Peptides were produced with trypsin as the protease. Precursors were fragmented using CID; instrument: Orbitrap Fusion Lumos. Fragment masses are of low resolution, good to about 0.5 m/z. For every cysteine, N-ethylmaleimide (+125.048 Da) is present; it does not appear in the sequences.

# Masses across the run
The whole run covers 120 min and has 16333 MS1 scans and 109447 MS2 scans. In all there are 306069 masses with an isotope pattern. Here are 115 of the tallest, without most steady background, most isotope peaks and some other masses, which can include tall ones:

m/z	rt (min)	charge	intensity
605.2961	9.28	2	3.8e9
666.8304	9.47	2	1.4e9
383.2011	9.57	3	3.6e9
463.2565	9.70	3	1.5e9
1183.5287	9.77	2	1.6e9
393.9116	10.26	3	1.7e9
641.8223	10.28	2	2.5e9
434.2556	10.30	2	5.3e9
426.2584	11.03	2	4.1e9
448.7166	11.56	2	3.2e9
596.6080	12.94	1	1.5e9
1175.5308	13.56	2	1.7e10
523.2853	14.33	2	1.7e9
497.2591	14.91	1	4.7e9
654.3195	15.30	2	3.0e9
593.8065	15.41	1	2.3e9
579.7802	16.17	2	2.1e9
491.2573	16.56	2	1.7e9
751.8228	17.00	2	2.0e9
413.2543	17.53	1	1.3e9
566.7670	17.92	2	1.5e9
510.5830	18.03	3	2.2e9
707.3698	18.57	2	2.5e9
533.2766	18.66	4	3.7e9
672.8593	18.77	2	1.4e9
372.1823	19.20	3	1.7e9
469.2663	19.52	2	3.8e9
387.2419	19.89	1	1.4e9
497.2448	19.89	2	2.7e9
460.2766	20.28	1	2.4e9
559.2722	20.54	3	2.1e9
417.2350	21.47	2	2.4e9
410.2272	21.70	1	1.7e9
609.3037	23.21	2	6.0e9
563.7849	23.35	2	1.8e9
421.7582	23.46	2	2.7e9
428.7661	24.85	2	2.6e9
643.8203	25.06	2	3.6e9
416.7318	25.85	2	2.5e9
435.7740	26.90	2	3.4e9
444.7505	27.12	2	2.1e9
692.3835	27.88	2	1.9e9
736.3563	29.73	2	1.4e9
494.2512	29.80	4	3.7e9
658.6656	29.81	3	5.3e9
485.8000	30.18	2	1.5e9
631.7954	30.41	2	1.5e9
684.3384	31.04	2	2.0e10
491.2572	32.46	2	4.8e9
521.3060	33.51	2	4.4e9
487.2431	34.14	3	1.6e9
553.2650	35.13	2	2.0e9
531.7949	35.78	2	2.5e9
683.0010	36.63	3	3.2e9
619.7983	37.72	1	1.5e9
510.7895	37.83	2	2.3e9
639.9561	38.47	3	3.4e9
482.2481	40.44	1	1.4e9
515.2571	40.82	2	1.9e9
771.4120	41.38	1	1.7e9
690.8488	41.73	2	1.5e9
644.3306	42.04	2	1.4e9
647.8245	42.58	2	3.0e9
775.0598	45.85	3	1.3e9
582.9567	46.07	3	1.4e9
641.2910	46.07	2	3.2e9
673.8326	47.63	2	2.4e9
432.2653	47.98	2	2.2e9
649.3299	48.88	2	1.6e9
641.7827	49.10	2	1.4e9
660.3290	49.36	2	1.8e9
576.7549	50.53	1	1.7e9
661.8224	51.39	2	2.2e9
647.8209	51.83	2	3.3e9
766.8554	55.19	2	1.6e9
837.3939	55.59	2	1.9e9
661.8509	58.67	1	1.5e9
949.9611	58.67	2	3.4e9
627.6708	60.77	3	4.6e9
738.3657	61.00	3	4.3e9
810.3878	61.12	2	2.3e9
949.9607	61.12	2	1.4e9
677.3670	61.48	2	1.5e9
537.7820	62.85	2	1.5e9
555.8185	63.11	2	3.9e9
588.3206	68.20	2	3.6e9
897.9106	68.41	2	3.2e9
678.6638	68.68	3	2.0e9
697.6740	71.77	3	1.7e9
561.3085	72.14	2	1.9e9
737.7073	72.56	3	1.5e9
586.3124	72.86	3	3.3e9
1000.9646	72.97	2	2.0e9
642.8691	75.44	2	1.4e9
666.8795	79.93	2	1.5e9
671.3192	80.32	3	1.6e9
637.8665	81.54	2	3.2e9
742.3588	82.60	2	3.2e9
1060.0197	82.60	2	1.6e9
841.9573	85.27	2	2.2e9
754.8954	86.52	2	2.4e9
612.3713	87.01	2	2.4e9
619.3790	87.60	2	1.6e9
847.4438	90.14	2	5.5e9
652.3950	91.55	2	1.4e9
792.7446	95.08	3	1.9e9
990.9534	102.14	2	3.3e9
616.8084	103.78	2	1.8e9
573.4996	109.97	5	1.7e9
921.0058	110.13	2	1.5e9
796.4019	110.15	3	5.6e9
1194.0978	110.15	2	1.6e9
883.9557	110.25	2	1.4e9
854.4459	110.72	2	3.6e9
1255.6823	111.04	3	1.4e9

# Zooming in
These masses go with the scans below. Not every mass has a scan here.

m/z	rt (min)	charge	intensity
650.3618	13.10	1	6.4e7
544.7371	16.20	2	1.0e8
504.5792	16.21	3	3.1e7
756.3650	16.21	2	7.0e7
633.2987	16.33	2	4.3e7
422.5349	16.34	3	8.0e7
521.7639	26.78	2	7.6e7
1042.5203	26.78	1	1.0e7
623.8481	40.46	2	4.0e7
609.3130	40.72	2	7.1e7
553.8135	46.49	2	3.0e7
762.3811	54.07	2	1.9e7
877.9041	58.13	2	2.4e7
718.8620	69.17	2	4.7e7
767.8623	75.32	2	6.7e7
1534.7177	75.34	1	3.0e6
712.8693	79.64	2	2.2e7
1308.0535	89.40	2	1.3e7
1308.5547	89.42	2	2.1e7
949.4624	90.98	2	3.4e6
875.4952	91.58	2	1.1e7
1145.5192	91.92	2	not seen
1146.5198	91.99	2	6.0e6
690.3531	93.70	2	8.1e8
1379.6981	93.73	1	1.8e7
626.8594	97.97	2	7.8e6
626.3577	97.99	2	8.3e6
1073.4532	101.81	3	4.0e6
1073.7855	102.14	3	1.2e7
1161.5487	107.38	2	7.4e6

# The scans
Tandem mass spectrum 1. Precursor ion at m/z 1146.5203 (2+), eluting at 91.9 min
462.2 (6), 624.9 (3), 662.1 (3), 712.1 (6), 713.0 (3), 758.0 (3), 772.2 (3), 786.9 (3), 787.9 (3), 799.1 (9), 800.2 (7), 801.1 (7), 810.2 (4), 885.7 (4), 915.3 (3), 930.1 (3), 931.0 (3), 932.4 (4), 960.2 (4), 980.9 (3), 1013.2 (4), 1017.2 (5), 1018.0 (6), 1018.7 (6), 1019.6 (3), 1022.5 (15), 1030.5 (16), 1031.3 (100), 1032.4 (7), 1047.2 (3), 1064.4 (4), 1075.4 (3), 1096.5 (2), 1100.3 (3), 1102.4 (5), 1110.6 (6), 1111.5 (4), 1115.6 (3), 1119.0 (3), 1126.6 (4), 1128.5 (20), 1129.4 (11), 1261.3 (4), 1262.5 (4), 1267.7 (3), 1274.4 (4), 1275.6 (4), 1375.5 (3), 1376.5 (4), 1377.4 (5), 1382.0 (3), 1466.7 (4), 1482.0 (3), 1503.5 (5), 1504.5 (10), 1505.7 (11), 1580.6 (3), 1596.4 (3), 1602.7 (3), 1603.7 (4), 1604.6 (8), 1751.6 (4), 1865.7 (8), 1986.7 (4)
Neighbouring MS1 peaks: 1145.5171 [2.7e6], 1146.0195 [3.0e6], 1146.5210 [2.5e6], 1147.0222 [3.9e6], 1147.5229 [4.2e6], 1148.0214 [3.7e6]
Assigned peaks: y4 462.2; y6 712.1; y6 M+1 713.0; y7 799.1; b8 915.3; y16++ 932.4; b9-NH3 1013.2; y9 1017.2; b9 or y18++ 1030.5; y10-H2O 1128.5; y10-H2O M+1 1129.4; y12 1375.5; y13 1503.5; y14 1602.7
Likeliest peptide: VMPVNFVQDNESMSSYGVMR as its M+2 isotope
Conf.: 0.70
Runners-up: VMPVNFVQDN(deam)ESMSSYGVMR as its M+1 isotope [0.30]

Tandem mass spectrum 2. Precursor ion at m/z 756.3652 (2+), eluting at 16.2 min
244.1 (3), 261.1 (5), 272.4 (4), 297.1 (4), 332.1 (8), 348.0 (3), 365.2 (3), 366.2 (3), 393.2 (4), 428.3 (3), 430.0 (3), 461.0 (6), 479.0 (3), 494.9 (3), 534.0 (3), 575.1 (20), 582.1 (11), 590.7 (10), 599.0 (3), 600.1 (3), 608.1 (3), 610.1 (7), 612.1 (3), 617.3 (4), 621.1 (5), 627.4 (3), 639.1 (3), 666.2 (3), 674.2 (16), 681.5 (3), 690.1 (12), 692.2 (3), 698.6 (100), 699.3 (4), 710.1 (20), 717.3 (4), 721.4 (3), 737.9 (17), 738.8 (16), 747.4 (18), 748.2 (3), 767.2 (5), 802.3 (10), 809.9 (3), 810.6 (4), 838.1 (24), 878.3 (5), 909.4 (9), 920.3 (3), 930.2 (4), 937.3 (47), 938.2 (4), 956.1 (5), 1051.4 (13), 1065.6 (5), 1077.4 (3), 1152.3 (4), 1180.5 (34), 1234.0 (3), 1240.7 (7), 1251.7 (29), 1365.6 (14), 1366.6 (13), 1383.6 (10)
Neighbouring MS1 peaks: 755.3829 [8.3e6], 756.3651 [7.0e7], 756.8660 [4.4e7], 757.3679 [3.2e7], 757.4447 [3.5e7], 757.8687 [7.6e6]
Assigned peaks: y2 261.1; y3 332.1; y4 461.0; y5 575.1; b4 582.1; b10++ 590.7; y6 674.2; b5-H2O 692.2; y12++ 698.6; b5 710.1; p-H2O++ 747.4; b6 767.2; y8 802.3; b7 838.1; b8-NH3 920.3; b8 937.3; b8 M+1 938.2; b9 1051.4; y10 1077.4; b10 1180.5; b11 1251.7; b12 1365.6; b12 M+1 1366.6
Likeliest peptide: DRYFQGAVNEANK
Conf.: 0.99

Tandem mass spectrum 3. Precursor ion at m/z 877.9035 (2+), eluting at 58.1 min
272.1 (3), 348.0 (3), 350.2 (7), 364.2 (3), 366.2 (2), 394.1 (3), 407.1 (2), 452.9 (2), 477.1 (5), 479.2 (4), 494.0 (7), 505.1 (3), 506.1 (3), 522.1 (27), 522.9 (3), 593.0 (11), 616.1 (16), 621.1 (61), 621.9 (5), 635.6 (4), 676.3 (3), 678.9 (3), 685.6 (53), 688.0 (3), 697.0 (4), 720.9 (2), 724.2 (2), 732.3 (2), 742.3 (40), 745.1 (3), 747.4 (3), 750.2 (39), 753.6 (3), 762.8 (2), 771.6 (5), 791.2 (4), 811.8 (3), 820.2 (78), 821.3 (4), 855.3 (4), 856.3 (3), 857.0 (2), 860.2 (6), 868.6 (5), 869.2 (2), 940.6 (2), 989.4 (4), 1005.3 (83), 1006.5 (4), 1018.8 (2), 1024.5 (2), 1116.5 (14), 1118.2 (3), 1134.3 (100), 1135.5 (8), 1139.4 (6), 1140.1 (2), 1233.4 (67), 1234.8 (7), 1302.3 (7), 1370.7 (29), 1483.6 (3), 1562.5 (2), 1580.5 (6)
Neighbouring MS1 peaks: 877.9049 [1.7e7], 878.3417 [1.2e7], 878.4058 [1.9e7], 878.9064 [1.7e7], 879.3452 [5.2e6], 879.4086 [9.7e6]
Assigned peaks: b5 522.1; y4 616.1; b6 621.1; b6 M+1 621.9; y10++ 685.6; b7-H2O 732.3; y11++ 742.3; y5 745.1; b7 750.2; y13++ 820.2; y7 1005.3; y8-H2O 1116.5; y8 1134.3; y8 M+1 1135.5; b10 1139.4; y9 1233.4; b11 1302.3; y10 1370.7; y11 1483.6; b13-H2O 1562.5; b13 1580.5
Likeliest peptide: DGVLHVEPYEYYDR
Conf.: 0.99

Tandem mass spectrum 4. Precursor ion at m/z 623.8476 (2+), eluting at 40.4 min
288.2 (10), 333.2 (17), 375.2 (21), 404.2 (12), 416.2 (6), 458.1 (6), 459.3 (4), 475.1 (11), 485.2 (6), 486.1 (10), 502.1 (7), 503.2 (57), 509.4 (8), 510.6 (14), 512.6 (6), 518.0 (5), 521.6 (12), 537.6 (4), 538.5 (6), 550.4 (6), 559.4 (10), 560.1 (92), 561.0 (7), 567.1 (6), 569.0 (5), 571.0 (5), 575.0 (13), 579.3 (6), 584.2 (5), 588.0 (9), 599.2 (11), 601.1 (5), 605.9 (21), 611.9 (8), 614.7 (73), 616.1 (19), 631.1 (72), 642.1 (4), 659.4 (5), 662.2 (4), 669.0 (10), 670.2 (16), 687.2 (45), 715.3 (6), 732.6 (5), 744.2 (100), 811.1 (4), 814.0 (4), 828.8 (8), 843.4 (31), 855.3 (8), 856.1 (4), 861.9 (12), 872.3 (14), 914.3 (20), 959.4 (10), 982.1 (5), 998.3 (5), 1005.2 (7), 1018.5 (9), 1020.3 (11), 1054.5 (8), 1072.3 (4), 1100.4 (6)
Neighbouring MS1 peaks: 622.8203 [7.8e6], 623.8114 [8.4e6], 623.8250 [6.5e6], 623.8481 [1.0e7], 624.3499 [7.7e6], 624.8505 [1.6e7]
Assigned peaks: y2 288.2; b3 333.2; y3 375.2; b4 404.2; a5 475.1; b5-NH3 or y4-NH3 486.1; y4 or b5 503.2; y10++ 521.6; y5 560.1; y5 M+1 561.0; b6-NH3 599.2; p-H2O++ 614.7; b6 616.1; y6 631.1; b7-NH3 670.2; b7 687.2; y7 744.2; y8 843.4; b9-NH3 855.3; b9-NH3 M+1 856.1; b9 872.3; y9 914.3; b10 959.4; b11-H2O 1054.5; b11 1072.3
Likeliest peptide: FGQAVLAGQSIR
Conf.: 0.99

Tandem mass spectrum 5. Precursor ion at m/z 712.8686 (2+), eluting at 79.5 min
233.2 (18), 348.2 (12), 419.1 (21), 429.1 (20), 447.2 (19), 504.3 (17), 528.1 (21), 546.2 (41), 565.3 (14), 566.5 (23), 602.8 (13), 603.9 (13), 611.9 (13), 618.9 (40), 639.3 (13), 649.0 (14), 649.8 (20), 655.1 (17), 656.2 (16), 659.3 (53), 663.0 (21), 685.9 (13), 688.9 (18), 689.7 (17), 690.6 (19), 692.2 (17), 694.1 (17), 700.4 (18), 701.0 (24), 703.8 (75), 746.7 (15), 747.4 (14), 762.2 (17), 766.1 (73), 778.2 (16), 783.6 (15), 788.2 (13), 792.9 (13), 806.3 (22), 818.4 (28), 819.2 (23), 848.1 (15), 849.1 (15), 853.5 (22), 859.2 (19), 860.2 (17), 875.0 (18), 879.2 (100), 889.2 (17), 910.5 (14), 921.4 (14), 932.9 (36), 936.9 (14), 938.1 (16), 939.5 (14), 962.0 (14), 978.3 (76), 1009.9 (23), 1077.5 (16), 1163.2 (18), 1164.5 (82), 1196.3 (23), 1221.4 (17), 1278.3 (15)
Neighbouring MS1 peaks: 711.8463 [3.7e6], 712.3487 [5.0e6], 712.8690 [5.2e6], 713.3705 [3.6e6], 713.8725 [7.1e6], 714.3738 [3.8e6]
Assigned peaks: b3 348.2; a4 419.1; b4-H2O 429.1; b4 447.2; y4 504.3; b5-H2O 528.1; b5 546.2; y5 618.9; b6 659.3; p-H2O++ 703.8; y6 766.1; b7-H2O 788.2; b7 806.3; y7 879.2; b8 921.4; y8 978.3; y9 1077.5; y10 1164.5; b11 1278.3
Likeliest peptide: PYSVVLFDEVEK
Conf.: 0.99

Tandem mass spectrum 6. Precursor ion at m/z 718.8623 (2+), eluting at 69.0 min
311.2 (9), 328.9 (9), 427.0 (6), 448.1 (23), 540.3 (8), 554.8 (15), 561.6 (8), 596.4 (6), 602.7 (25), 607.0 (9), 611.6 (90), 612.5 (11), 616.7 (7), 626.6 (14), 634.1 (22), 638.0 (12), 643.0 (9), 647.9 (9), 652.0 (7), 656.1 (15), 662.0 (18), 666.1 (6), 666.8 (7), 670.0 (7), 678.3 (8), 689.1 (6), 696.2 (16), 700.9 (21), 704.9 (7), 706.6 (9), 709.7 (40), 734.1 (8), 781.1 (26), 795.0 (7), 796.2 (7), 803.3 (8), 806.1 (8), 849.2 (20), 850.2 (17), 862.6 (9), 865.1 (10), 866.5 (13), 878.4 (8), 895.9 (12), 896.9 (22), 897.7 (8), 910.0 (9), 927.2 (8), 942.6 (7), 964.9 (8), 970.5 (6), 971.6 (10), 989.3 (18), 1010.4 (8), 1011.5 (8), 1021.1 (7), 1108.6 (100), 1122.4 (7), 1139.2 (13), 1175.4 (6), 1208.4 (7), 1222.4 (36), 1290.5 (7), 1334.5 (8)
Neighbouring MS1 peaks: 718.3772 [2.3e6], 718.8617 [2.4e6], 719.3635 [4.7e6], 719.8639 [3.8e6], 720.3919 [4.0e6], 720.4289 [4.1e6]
Assigned peaks: b3-H2O 311.2; b3 328.9; y4 448.1; y9++ 554.8; y10++ 611.6; y5 634.1; b6 656.1; p-H2O++ 709.7; y6 781.1; b7 803.3; y7 910.0; b8 989.3; y8 1011.5; y9 1108.6; b10 1175.4; y10 1222.4
Likeliest peptide: ITNPTEFWSVSR
Conf.: 0.99

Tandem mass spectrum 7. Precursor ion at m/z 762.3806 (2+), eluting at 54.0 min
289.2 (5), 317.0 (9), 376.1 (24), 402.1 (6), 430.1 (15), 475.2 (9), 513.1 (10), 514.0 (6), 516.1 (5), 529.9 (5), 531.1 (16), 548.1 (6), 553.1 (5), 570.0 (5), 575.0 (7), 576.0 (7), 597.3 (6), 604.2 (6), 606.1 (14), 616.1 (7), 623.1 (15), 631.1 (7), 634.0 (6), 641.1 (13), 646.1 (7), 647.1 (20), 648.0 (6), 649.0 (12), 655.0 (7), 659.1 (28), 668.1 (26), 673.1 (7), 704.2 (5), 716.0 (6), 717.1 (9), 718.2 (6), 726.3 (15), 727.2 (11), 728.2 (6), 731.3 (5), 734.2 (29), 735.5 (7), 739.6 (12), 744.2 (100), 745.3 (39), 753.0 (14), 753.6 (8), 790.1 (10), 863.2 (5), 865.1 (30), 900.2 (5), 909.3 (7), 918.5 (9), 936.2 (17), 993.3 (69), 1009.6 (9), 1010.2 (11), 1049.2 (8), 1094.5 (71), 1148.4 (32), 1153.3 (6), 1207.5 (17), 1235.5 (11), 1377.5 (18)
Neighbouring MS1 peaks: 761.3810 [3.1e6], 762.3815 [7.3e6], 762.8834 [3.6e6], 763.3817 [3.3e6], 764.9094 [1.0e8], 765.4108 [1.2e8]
Assigned peaks: b3 317.0; y4 376.1; a4 402.1; b4 430.1; y5 475.2; b5-H2O 513.1; b5 531.1; y12++ 604.2; y6 606.1; a7 631.1; b7-H2O 641.1; b7 659.1; y13++ 668.1; y7 734.2; p-H2O++ 753.0; b8 790.1; y8 865.1; b9-H2O 900.2; y9 936.2; y10 993.3; b10 1049.2; y11 1094.5; b11 1148.4; y12 1207.5; b12 1235.5; b14 1377.5
Likeliest peptide: TSQITGAMQMVSAAK
Conf.: 0.99

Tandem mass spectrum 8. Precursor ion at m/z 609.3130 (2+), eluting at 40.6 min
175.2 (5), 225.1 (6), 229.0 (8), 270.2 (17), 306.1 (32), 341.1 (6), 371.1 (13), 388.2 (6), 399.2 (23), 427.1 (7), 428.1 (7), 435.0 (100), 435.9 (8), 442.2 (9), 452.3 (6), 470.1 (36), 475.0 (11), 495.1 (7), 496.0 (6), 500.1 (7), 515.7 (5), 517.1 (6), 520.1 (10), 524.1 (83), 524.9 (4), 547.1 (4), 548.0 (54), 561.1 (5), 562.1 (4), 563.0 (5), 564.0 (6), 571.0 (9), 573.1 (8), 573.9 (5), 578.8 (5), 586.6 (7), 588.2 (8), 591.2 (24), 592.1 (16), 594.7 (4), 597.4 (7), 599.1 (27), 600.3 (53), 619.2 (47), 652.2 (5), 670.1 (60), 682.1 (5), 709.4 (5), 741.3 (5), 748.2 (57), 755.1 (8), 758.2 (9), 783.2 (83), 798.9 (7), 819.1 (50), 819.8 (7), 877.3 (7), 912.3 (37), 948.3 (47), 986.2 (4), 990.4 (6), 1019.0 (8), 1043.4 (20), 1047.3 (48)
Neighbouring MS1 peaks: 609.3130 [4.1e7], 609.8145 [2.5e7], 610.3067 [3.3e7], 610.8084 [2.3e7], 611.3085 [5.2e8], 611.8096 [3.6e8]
Assigned peaks: b3 270.2; y2 306.1; a4 371.1; b4 399.2; y3 435.0; y3 M+1 435.9; a5 442.2; b5 470.1; y8++ 475.0; y9++ 524.1; y4 548.0; b6 599.1; p-H2O++ 600.3; y5 619.2; b7-H2O 652.2; b7 670.1; y6 748.2; b8 783.2; y7 819.1; b9 912.3; y8 948.3; b10 1043.4; y9 1047.3
Likeliest peptide: AVVEAEAIEMR
Conf.: 0.99

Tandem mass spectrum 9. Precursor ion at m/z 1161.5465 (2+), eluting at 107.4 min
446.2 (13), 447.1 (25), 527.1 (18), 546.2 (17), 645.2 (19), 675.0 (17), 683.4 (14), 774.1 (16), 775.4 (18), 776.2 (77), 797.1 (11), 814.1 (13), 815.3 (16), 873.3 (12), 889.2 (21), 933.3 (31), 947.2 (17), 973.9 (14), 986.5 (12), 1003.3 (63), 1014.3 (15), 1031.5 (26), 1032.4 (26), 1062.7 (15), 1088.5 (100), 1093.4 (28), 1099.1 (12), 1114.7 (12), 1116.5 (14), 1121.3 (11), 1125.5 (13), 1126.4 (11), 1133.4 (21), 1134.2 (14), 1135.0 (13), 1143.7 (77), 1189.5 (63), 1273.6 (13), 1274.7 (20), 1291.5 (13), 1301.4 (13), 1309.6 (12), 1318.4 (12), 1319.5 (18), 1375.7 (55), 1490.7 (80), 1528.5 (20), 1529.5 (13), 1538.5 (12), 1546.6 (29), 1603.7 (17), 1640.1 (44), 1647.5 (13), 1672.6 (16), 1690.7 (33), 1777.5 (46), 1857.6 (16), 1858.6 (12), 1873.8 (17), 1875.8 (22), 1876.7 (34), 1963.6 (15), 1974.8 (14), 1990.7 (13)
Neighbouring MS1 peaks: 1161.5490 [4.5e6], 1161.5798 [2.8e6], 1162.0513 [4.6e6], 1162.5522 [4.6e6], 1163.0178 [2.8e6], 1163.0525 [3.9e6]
Assigned peaks: b4 446.2; y4 447.1; b5-H2O 527.1; y5 546.2; y6 675.0; y7 776.2; b8-NH3 815.3; y8 or y16++ 889.2; b9 947.2; y9-NH3 or b10-H2O 986.5; y9 1003.3; b11-NH3 1116.5; b11 1133.4; y10 1189.5; a12 1291.5; b12-H2O or y11-NH3 1301.4; y11 1318.4; b12 1319.5; y12 1375.7; y13 1490.7; b14-H2O 1528.5; b14 1546.6; y14 1603.7; b15 1647.5; y15-H2O 1672.6; y15 1690.7; y16 1777.5; b17-H2O 1857.6; b17-H2O M+1 1858.6; b17 1875.8; y17 1876.7; y18 1963.6; b18 1990.7
Likeliest peptide: NMLSVSSLDGEWNITEVDGQK
Conf.: 0.99

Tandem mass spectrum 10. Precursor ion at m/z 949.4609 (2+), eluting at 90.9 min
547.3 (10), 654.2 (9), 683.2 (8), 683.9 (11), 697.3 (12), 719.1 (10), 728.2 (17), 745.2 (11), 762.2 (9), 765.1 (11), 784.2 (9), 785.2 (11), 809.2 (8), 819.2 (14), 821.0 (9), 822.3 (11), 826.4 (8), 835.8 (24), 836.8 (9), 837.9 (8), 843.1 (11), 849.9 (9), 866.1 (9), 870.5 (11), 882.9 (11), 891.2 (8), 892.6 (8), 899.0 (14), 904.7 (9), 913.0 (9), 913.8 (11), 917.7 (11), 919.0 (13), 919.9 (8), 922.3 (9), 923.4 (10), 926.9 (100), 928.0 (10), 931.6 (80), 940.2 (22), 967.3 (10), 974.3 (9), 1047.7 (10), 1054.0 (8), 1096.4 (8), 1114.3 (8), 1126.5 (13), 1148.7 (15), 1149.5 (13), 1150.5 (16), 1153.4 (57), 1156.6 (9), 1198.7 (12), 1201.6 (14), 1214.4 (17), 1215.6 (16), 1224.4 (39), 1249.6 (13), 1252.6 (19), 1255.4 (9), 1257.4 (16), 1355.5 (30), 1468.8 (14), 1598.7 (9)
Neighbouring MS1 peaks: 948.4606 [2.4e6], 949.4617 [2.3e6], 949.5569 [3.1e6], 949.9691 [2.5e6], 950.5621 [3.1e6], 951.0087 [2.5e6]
Assigned peaks: y5 547.3; b7-NH3 728.2; b7 745.2; y7 765.1; b8-H2O 784.2; b8-NH3 785.2; y8 866.1; b9 931.6; p-H2O++ 940.2; y9 967.3; y10 1096.4; y11 1153.4; y12 1224.4; y13 1355.5; y14 1468.8
Likeliest peptide: LSDNLMAGETTFATDALK
Conf.: 0.99

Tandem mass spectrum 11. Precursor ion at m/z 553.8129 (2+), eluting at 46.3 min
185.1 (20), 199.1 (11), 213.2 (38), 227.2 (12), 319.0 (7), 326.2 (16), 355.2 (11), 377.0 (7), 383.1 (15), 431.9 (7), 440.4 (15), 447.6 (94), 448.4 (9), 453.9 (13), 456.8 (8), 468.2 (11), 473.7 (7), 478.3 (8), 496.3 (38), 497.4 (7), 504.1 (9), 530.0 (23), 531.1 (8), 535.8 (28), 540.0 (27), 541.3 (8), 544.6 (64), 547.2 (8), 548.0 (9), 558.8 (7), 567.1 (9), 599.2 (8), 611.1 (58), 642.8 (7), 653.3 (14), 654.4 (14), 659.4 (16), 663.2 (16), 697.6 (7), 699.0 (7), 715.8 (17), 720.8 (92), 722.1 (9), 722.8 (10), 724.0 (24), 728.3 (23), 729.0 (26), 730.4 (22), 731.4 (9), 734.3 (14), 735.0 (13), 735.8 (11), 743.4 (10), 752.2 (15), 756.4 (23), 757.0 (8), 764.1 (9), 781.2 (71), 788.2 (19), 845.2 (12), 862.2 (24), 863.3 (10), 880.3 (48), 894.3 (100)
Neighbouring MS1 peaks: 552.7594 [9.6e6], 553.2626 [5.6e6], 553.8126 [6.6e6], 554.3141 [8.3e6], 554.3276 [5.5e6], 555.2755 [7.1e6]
Assigned peaks: a2 185.1; b2 213.2; y3 319.0; b3 326.2; a4 355.2; b4 383.1; y8++ 447.6; b5-H2O 478.3; b5 496.3; b5 M+1 497.4; y9++ 504.1; p-H2O++ 544.6; y5 611.1; b6 659.4; y7 781.2; b7 788.2; b8 845.2; y8 894.3
Likeliest peptide: VIIGLYEGSR
Conf.: 0.99

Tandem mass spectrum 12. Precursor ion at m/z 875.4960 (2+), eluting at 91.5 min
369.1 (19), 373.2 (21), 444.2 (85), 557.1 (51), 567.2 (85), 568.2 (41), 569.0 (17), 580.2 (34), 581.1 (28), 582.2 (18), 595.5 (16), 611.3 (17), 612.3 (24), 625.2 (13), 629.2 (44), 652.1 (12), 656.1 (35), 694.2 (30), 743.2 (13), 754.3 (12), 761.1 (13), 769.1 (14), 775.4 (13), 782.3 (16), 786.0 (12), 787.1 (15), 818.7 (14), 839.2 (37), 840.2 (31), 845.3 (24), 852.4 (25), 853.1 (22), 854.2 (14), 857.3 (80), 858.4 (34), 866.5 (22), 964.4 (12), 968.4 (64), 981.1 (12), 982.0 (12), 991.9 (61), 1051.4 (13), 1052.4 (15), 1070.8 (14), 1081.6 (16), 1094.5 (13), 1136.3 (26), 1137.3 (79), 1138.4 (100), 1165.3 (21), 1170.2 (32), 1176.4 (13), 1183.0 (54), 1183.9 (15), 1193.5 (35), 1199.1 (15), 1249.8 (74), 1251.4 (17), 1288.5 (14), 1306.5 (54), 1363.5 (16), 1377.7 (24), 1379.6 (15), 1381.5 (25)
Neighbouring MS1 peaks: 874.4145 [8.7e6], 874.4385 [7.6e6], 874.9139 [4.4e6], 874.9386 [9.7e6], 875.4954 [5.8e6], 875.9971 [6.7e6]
Assigned peaks: b4-H2O 369.1; y3 373.2; y4 444.2; y5 557.1; b6-H2O 580.2; y12++ 625.2; b7-NH3 652.1; y6 656.1; y7 769.1; b8 782.3; y16++ 818.7; p-H2O++ 866.5; b10-NH3 964.4; y9 968.4; y10 1081.6; b11 1094.5; b12-NH3 1176.4; b12 1193.5; y12 1249.8; b13-H2O 1288.5; b13 1306.5; y13 1363.5; b14 1377.7
Likeliest peptide: IDASNPAIQALVIAPTR
Conf.: 0.99

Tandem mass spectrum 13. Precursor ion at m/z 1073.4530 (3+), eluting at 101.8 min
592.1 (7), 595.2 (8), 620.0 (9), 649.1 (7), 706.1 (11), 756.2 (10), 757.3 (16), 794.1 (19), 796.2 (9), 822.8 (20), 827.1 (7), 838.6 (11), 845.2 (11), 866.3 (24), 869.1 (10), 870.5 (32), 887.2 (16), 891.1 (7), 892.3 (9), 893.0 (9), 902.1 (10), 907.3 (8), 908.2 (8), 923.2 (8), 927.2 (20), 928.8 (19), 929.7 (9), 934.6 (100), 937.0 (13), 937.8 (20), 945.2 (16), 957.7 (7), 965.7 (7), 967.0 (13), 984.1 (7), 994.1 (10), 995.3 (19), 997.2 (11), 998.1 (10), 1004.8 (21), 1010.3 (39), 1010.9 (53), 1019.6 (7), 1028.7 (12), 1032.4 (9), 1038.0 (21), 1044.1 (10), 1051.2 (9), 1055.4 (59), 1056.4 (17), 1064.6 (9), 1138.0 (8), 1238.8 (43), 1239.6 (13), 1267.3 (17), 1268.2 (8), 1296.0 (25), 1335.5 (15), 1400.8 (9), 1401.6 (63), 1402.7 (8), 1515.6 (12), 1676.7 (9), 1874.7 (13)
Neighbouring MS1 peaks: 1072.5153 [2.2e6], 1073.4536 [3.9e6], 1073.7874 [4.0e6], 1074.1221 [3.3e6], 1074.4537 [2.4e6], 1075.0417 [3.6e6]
Assigned peaks: y5 595.2; y21+++ or y14++ 794.1; y15++ 822.8; y16++ 866.3; y17++ 902.1; y26+++ 934.6; b18++ 957.7; y27+++ 1010.9; y20-H2O++ 1138.0; y22++ 1238.8; b11-H2O or y23++ 1267.3; y24++ 1296.0; y26++ 1401.6; y27++ 1515.6
Likeliest peptide: STCPNGGPSMCMASGPGQDMFESTHIIGR
Conf.: 0.90

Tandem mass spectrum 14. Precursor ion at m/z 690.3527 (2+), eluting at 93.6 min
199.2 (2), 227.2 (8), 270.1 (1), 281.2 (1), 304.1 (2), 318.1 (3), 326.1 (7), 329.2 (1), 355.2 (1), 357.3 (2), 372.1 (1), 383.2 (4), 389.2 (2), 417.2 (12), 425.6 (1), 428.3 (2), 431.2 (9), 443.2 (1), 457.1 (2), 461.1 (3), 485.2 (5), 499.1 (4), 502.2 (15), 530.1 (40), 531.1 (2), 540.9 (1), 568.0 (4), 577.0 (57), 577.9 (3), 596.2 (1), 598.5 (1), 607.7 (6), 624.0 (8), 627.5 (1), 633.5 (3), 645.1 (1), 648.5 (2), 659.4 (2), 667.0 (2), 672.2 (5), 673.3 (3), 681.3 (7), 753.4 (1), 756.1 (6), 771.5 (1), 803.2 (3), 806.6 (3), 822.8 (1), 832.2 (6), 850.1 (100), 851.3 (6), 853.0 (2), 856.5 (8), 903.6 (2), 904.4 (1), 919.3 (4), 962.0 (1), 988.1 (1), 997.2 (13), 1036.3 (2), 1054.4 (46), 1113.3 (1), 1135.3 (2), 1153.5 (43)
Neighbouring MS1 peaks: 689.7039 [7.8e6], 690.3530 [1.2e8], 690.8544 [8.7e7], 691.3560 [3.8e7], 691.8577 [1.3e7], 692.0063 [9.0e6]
Assigned peaks: a2 199.2; b2 227.2; b3 326.1; b4 383.2; y4 461.1; y8++ 499.1; a5 502.2; b5 530.1; b5 M+1 531.1; y10++ 577.0; y5 624.0; p-H2O++ 681.3; b7 756.1; y7-H2O 832.2; y7 850.1; y7 M+1 851.3; b8 919.3; y8 997.2; y9-H2O 1036.3; y9 1054.4; y10 1153.5
Likeliest peptide: LIVGFPEYGHTF
Conf.: 0.99

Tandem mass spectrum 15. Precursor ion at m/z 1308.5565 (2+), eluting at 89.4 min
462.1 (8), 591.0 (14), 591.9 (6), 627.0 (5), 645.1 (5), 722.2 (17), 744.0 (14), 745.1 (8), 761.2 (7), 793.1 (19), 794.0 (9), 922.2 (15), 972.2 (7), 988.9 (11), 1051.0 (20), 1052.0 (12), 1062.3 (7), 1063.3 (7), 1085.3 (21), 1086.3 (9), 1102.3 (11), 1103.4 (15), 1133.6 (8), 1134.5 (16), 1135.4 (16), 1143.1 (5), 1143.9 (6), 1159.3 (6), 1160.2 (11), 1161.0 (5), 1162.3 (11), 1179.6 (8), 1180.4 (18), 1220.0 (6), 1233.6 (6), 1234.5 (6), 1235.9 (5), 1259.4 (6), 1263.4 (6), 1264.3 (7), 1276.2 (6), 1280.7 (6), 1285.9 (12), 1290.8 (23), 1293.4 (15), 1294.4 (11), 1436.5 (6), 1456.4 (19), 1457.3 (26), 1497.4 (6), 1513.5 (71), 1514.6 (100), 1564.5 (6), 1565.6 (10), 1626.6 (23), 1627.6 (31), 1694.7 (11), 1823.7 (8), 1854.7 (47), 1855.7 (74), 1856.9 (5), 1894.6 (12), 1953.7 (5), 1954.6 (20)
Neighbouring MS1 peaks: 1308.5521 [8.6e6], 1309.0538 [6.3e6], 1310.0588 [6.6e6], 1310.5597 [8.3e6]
Assigned peaks: y4 462.1; y5 591.0; y5 M+1 591.9; b6-NH3 645.1; y6 722.2; b7-NH3 744.0; b7-NH3 M+1 745.1; b7 761.2; y7 793.1; y7 M+1 794.0; y8 922.2; b8-NH3 972.2; y9 1051.0; y9 M+1 1052.0; b9-NH3 1085.3; b9-NH3 M+1 1086.3; b9 1102.3; b10 1159.3; y10-NH3 1162.3; y19++ 1180.4; y21-H2O++ 1263.4; y11 1293.4; y11 M+1 1294.4; b12 1436.5; y12 1456.4; y13 1513.5; b13 1564.5; y14 1626.6; y15 1854.7; y16 1953.7
Likeliest peptide: AANFEEVCLGYNQEEAMEEASR as its M+1 isotope
Conf.: 0.65
Runners-up: AAN(deam)FEEVCLGYNQEEAMEEASR [0.15]; AANFEEVCLGYN(deam)QEEAMEEASR [0.10]; AANFEEVCLGYNQ(deam)EEAMEEASR [0.05]

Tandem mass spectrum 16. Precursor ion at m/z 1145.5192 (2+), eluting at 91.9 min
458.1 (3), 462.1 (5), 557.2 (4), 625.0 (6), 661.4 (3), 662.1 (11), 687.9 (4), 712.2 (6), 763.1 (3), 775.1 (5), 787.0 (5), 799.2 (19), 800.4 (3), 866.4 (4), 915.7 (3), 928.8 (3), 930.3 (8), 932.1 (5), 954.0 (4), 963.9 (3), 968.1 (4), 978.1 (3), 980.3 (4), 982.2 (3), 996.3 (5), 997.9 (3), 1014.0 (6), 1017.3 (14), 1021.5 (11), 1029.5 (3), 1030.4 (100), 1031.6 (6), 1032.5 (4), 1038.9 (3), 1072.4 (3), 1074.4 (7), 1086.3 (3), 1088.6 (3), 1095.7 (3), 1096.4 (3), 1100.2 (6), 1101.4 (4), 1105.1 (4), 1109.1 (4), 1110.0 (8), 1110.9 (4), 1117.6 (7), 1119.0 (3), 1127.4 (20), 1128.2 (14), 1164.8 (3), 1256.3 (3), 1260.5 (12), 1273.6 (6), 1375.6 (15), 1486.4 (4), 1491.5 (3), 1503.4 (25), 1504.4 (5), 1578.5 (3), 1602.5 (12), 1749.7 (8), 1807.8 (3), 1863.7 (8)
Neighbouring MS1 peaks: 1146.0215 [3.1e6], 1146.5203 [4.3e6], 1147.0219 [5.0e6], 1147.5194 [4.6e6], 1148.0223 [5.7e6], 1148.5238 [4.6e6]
Assigned peaks: y4 462.1; y6 712.2; y7 799.2; y7 M+1 800.4; y8 930.3; y9 1017.3; y18-H2O++ 1021.5; b9 1030.4; b10-NH3 1127.4; b10-NH3 M+1 1128.2; y11 1260.5; y12 1375.6; y13-NH3 1486.4; b13 1491.5; y13 1503.4; y13 M+1 1504.4; b14 1578.5; y14 1602.5; y15 1749.7; y16 1863.7
Likeliest peptide: VMPVNFVQDNESMSSYGVMR
Conf.: 0.99

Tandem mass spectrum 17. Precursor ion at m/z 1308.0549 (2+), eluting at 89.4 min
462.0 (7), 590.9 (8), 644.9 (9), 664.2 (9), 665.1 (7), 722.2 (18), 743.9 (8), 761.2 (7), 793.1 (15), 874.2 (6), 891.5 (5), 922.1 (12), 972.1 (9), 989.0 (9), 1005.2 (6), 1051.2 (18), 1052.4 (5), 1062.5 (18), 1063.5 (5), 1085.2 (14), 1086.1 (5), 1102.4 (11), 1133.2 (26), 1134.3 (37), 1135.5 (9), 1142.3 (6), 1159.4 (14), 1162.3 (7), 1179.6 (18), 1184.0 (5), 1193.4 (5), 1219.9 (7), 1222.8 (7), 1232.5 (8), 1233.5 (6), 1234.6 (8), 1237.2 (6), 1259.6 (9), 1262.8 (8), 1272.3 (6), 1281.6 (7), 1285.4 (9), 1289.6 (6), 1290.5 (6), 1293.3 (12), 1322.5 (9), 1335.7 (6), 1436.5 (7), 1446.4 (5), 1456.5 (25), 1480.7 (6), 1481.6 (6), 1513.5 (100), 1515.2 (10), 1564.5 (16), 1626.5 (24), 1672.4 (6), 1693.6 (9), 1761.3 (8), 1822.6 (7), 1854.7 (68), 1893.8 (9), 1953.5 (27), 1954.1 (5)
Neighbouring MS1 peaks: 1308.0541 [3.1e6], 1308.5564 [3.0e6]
Assigned peaks: y4 462.0; y6 722.2; b7 761.2; y7 793.1; y9 1051.2; b9 1102.4; b10-NH3 1142.3; b10 1159.4; y10-NH3 1162.3; y20++ 1237.2; y11 1293.3; b11 1322.5; b12 1436.5; y12 1456.5; y13 1513.5; b13 1564.5; y14 1626.5; b14 1693.6; b15 1822.6; y15 1854.7; b16 1893.8
Likeliest peptide: AANFEEVCLGYNQEEAMEEASR
Conf.: 0.99

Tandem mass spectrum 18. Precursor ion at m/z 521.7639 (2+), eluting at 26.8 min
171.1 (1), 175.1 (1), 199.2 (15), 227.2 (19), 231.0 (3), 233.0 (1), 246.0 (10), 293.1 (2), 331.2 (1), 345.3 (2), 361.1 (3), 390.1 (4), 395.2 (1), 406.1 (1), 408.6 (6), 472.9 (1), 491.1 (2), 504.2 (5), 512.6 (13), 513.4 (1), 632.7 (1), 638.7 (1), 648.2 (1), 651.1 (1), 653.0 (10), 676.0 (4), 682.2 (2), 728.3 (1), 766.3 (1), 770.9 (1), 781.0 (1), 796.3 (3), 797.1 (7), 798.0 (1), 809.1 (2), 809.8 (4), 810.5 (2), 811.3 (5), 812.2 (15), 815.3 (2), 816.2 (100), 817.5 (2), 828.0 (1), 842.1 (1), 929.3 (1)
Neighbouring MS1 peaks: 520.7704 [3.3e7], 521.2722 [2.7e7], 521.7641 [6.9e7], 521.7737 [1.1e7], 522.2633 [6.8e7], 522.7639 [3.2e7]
Assigned peaks: a2 199.2; b2 227.2; y2 246.0; y3 361.1; b3 390.1; y6++ 408.6; a4 491.1; p-H2O++ 512.6; y5 653.0; b5 682.2; y6 816.2
Likeliest peptide: LIYEYDAR
Conf.: 0.99

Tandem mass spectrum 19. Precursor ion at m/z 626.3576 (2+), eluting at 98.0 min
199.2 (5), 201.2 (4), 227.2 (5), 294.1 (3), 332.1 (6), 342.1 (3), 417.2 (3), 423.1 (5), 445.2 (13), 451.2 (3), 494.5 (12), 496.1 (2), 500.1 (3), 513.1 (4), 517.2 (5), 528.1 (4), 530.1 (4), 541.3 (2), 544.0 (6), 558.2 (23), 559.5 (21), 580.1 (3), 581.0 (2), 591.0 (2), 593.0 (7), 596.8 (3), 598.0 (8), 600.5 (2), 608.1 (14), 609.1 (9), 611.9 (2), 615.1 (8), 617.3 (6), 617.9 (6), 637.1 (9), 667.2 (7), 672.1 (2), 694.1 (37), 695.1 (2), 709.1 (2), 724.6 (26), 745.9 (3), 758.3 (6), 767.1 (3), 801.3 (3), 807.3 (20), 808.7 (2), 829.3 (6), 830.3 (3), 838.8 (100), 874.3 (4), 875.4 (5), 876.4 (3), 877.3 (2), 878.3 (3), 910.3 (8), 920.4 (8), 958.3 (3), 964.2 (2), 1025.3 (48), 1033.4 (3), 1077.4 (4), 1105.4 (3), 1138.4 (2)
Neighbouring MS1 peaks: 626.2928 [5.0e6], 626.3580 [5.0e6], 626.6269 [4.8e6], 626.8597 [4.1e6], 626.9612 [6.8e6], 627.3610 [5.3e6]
Assigned peaks: b3 332.1; a4 417.2; b4 445.2; y3 451.2; b5 558.2; y4 580.1; b6 615.1; y5 637.1; b7 672.1; y6 694.1; y6 M+1 695.1; b8 801.3; y7 807.3; y8 920.4; b9 964.2; y9 1033.4; b10 1077.4
Likeliest peptide: AFLILGGEYLR
Conf.: 0.99

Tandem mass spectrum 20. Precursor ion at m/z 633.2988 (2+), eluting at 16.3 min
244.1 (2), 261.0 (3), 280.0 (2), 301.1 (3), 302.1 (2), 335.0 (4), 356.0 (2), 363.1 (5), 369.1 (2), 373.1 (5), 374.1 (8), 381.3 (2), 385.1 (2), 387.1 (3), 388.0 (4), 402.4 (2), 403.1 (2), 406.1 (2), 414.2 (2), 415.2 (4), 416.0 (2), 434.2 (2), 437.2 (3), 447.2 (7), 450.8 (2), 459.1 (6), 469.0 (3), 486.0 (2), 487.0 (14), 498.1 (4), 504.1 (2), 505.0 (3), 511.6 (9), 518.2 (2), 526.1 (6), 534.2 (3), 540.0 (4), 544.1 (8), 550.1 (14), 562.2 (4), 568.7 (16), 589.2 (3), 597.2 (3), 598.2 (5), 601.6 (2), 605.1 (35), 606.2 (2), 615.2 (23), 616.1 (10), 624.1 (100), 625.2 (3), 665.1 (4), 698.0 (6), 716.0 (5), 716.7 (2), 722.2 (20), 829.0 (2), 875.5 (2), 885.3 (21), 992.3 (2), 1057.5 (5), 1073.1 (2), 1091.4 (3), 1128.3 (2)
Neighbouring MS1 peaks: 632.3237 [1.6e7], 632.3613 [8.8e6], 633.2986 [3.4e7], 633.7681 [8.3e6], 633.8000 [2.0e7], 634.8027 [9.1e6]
Assigned peaks: b4-H2O 363.1; y3 437.2; y8++ 511.6; b5-H2O 526.1; b5 544.1; y4 550.1; y10++ 568.7; p-H2O++ 624.1; y5 665.1; b7-H2O 698.0; b7 716.0; y6 722.2; y7 885.3; b9 992.3; b10 1091.4
Likeliest peptide: EGGHYGDLYVR
Conf.: 0.99

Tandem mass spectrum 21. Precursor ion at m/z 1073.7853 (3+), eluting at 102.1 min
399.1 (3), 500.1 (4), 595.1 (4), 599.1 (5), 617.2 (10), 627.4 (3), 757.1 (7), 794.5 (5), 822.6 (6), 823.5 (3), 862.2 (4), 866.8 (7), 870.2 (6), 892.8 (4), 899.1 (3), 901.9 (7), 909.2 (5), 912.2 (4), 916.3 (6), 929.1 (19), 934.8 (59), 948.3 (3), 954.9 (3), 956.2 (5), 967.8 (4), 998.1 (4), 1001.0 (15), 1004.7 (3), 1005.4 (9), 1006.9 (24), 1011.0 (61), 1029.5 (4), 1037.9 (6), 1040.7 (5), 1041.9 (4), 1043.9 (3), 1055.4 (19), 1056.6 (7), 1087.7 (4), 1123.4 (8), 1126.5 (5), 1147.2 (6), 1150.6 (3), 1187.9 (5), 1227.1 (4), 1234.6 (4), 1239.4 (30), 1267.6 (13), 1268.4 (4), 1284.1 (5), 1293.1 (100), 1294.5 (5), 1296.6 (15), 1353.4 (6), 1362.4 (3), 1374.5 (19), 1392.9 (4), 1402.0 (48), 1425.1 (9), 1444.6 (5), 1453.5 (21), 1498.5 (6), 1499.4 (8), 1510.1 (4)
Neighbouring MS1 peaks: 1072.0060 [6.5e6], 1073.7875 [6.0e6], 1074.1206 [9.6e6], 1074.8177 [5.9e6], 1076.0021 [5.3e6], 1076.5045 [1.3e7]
Against scan 13, this peptide measures about 1.00 Da heavier. Shared peaks include that scan's y17++, y26++ and y27+++.
Assigned peaks: b3-H2O 399.1; y17++ 901.9; y27-H2O+++ 1005.4; y27+++ 1011.0; y20++ 1147.2; y22++ 1239.4; y23++ 1267.6; y24++ 1296.6; y26++ 1402.0
Likeliest peptide: STCPN(deam)GGPSMCMASGPGQDMFESTHIIGR
Conf.: 0.50
Runners-up: STCPNGGPSMCMASGPGQDMFESTHIIGR as its M+1 isotope [0.40]

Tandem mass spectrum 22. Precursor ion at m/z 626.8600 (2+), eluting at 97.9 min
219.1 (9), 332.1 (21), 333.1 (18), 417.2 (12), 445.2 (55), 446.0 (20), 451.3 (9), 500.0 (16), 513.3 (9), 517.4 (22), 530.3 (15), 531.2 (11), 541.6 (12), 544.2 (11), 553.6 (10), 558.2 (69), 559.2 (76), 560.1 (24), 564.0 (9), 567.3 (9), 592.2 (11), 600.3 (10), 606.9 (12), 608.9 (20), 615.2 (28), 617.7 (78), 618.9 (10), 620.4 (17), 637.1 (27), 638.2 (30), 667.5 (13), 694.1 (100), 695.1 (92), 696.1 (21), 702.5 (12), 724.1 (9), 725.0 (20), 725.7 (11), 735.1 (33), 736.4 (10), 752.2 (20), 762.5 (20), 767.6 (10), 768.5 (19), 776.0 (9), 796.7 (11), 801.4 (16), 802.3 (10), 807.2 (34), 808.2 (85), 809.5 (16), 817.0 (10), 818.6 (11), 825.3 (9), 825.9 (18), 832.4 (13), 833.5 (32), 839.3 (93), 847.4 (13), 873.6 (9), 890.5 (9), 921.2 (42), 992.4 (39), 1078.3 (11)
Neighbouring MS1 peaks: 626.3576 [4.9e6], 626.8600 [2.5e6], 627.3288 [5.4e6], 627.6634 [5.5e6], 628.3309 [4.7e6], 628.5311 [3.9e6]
Assigned peaks: b2 219.1; b3 332.1; a4 417.2; b4 445.2; b4 M+1 446.0; y3 451.3; b5 558.2; b6 615.2; y5 637.1; y6 694.1; b8 801.4; b8 M+1 802.3; y7 807.2
Likeliest peptide: AFLILGGEYLR as its M+1 isotope
Conf.: 0.99

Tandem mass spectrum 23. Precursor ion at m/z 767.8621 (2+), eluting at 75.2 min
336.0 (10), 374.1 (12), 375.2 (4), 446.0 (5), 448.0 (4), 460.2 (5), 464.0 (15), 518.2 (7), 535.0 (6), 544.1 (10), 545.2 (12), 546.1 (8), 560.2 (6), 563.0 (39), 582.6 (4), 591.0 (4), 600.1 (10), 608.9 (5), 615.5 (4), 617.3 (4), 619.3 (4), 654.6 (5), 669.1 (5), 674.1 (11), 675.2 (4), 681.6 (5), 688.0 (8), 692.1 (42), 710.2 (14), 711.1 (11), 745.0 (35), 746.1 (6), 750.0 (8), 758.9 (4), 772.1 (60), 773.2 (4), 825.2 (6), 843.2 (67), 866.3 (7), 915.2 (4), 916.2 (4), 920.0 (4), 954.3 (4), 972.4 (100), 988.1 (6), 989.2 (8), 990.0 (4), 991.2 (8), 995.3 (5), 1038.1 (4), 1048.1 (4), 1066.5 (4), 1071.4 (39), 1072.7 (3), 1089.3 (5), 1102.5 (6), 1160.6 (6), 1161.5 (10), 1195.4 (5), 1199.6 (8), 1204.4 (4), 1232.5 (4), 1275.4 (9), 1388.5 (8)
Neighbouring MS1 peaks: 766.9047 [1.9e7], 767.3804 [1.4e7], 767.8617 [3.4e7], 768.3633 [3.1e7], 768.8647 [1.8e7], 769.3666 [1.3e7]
Assigned peaks: b3 336.0; b4 464.0; a5 535.0; b5-H2O 545.2; y4 560.2; b5 563.0; y10++ 600.1; b6-H2O 674.1; b6 692.1; y12++ 710.2; b7-H2O 745.0; p-H2O++ 758.9; y6 772.1; y6 M+1 773.2; y7-H2O 825.2; y7 843.2; y8-H2O 954.3; y8 972.4; y9 1071.4; b10 1089.3; y10 1199.6; b11 1275.4; b12 1388.5
Likeliest peptide: DGYQVEAPDNWLK
Conf.: 0.98

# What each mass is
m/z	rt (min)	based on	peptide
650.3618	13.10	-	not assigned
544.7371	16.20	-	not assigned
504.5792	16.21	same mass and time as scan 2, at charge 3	DRYFQGAVNEANK
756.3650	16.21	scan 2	DRYFQGAVNEANK
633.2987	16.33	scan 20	EGGHYGDLYVR
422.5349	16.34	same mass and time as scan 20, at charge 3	EGGHYGDLYVR
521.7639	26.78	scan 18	LIYEYDAR
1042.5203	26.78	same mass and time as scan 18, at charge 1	LIYEYDAR
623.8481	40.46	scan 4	FGQAVLAGQSIR
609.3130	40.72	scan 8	AVVEAEAIEMR
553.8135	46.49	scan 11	VIIGLYEGSR
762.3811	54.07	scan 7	TSQITGAMQMVSAAK
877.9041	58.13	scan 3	DGVLHVEPYEYYDR
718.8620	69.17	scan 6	ITNPTEFWSVSR
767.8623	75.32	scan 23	DGYQVEAPDNWLK
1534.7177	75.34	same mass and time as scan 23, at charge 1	DGYQVEAPDNWLK
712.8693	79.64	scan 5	PYSVVLFDEVEK
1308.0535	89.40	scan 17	AANFEEVCLGYNQEEAMEEASR
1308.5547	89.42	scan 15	AANFEEVCLGYNQEEAMEEASR as its M+1 isotope (uncertain)
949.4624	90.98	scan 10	LSDNLMAGETTFATDALK
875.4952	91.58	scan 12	IDASNPAIQALVIAPTR
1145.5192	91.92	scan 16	VMPVNFVQDNESMSSYGVMR
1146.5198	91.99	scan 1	VMPVNFVQDNESMSSYGVMR as its M+2 isotope (uncertain)
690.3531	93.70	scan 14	LIVGFPEYGHTF
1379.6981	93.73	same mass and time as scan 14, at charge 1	LIVGFPEYGHTF
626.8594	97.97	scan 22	AFLILGGEYLR as its M+1 isotope
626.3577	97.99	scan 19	AFLILGGEYLR
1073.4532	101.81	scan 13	STCPNGGPSMCMASGPGQDMFESTHIIGR
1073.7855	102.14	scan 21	STCPN(deam)GGPSMCMASGPGQDMFESTHIIGR (uncertain)
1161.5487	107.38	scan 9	NMLSVSSLDGEWNITEVDGQK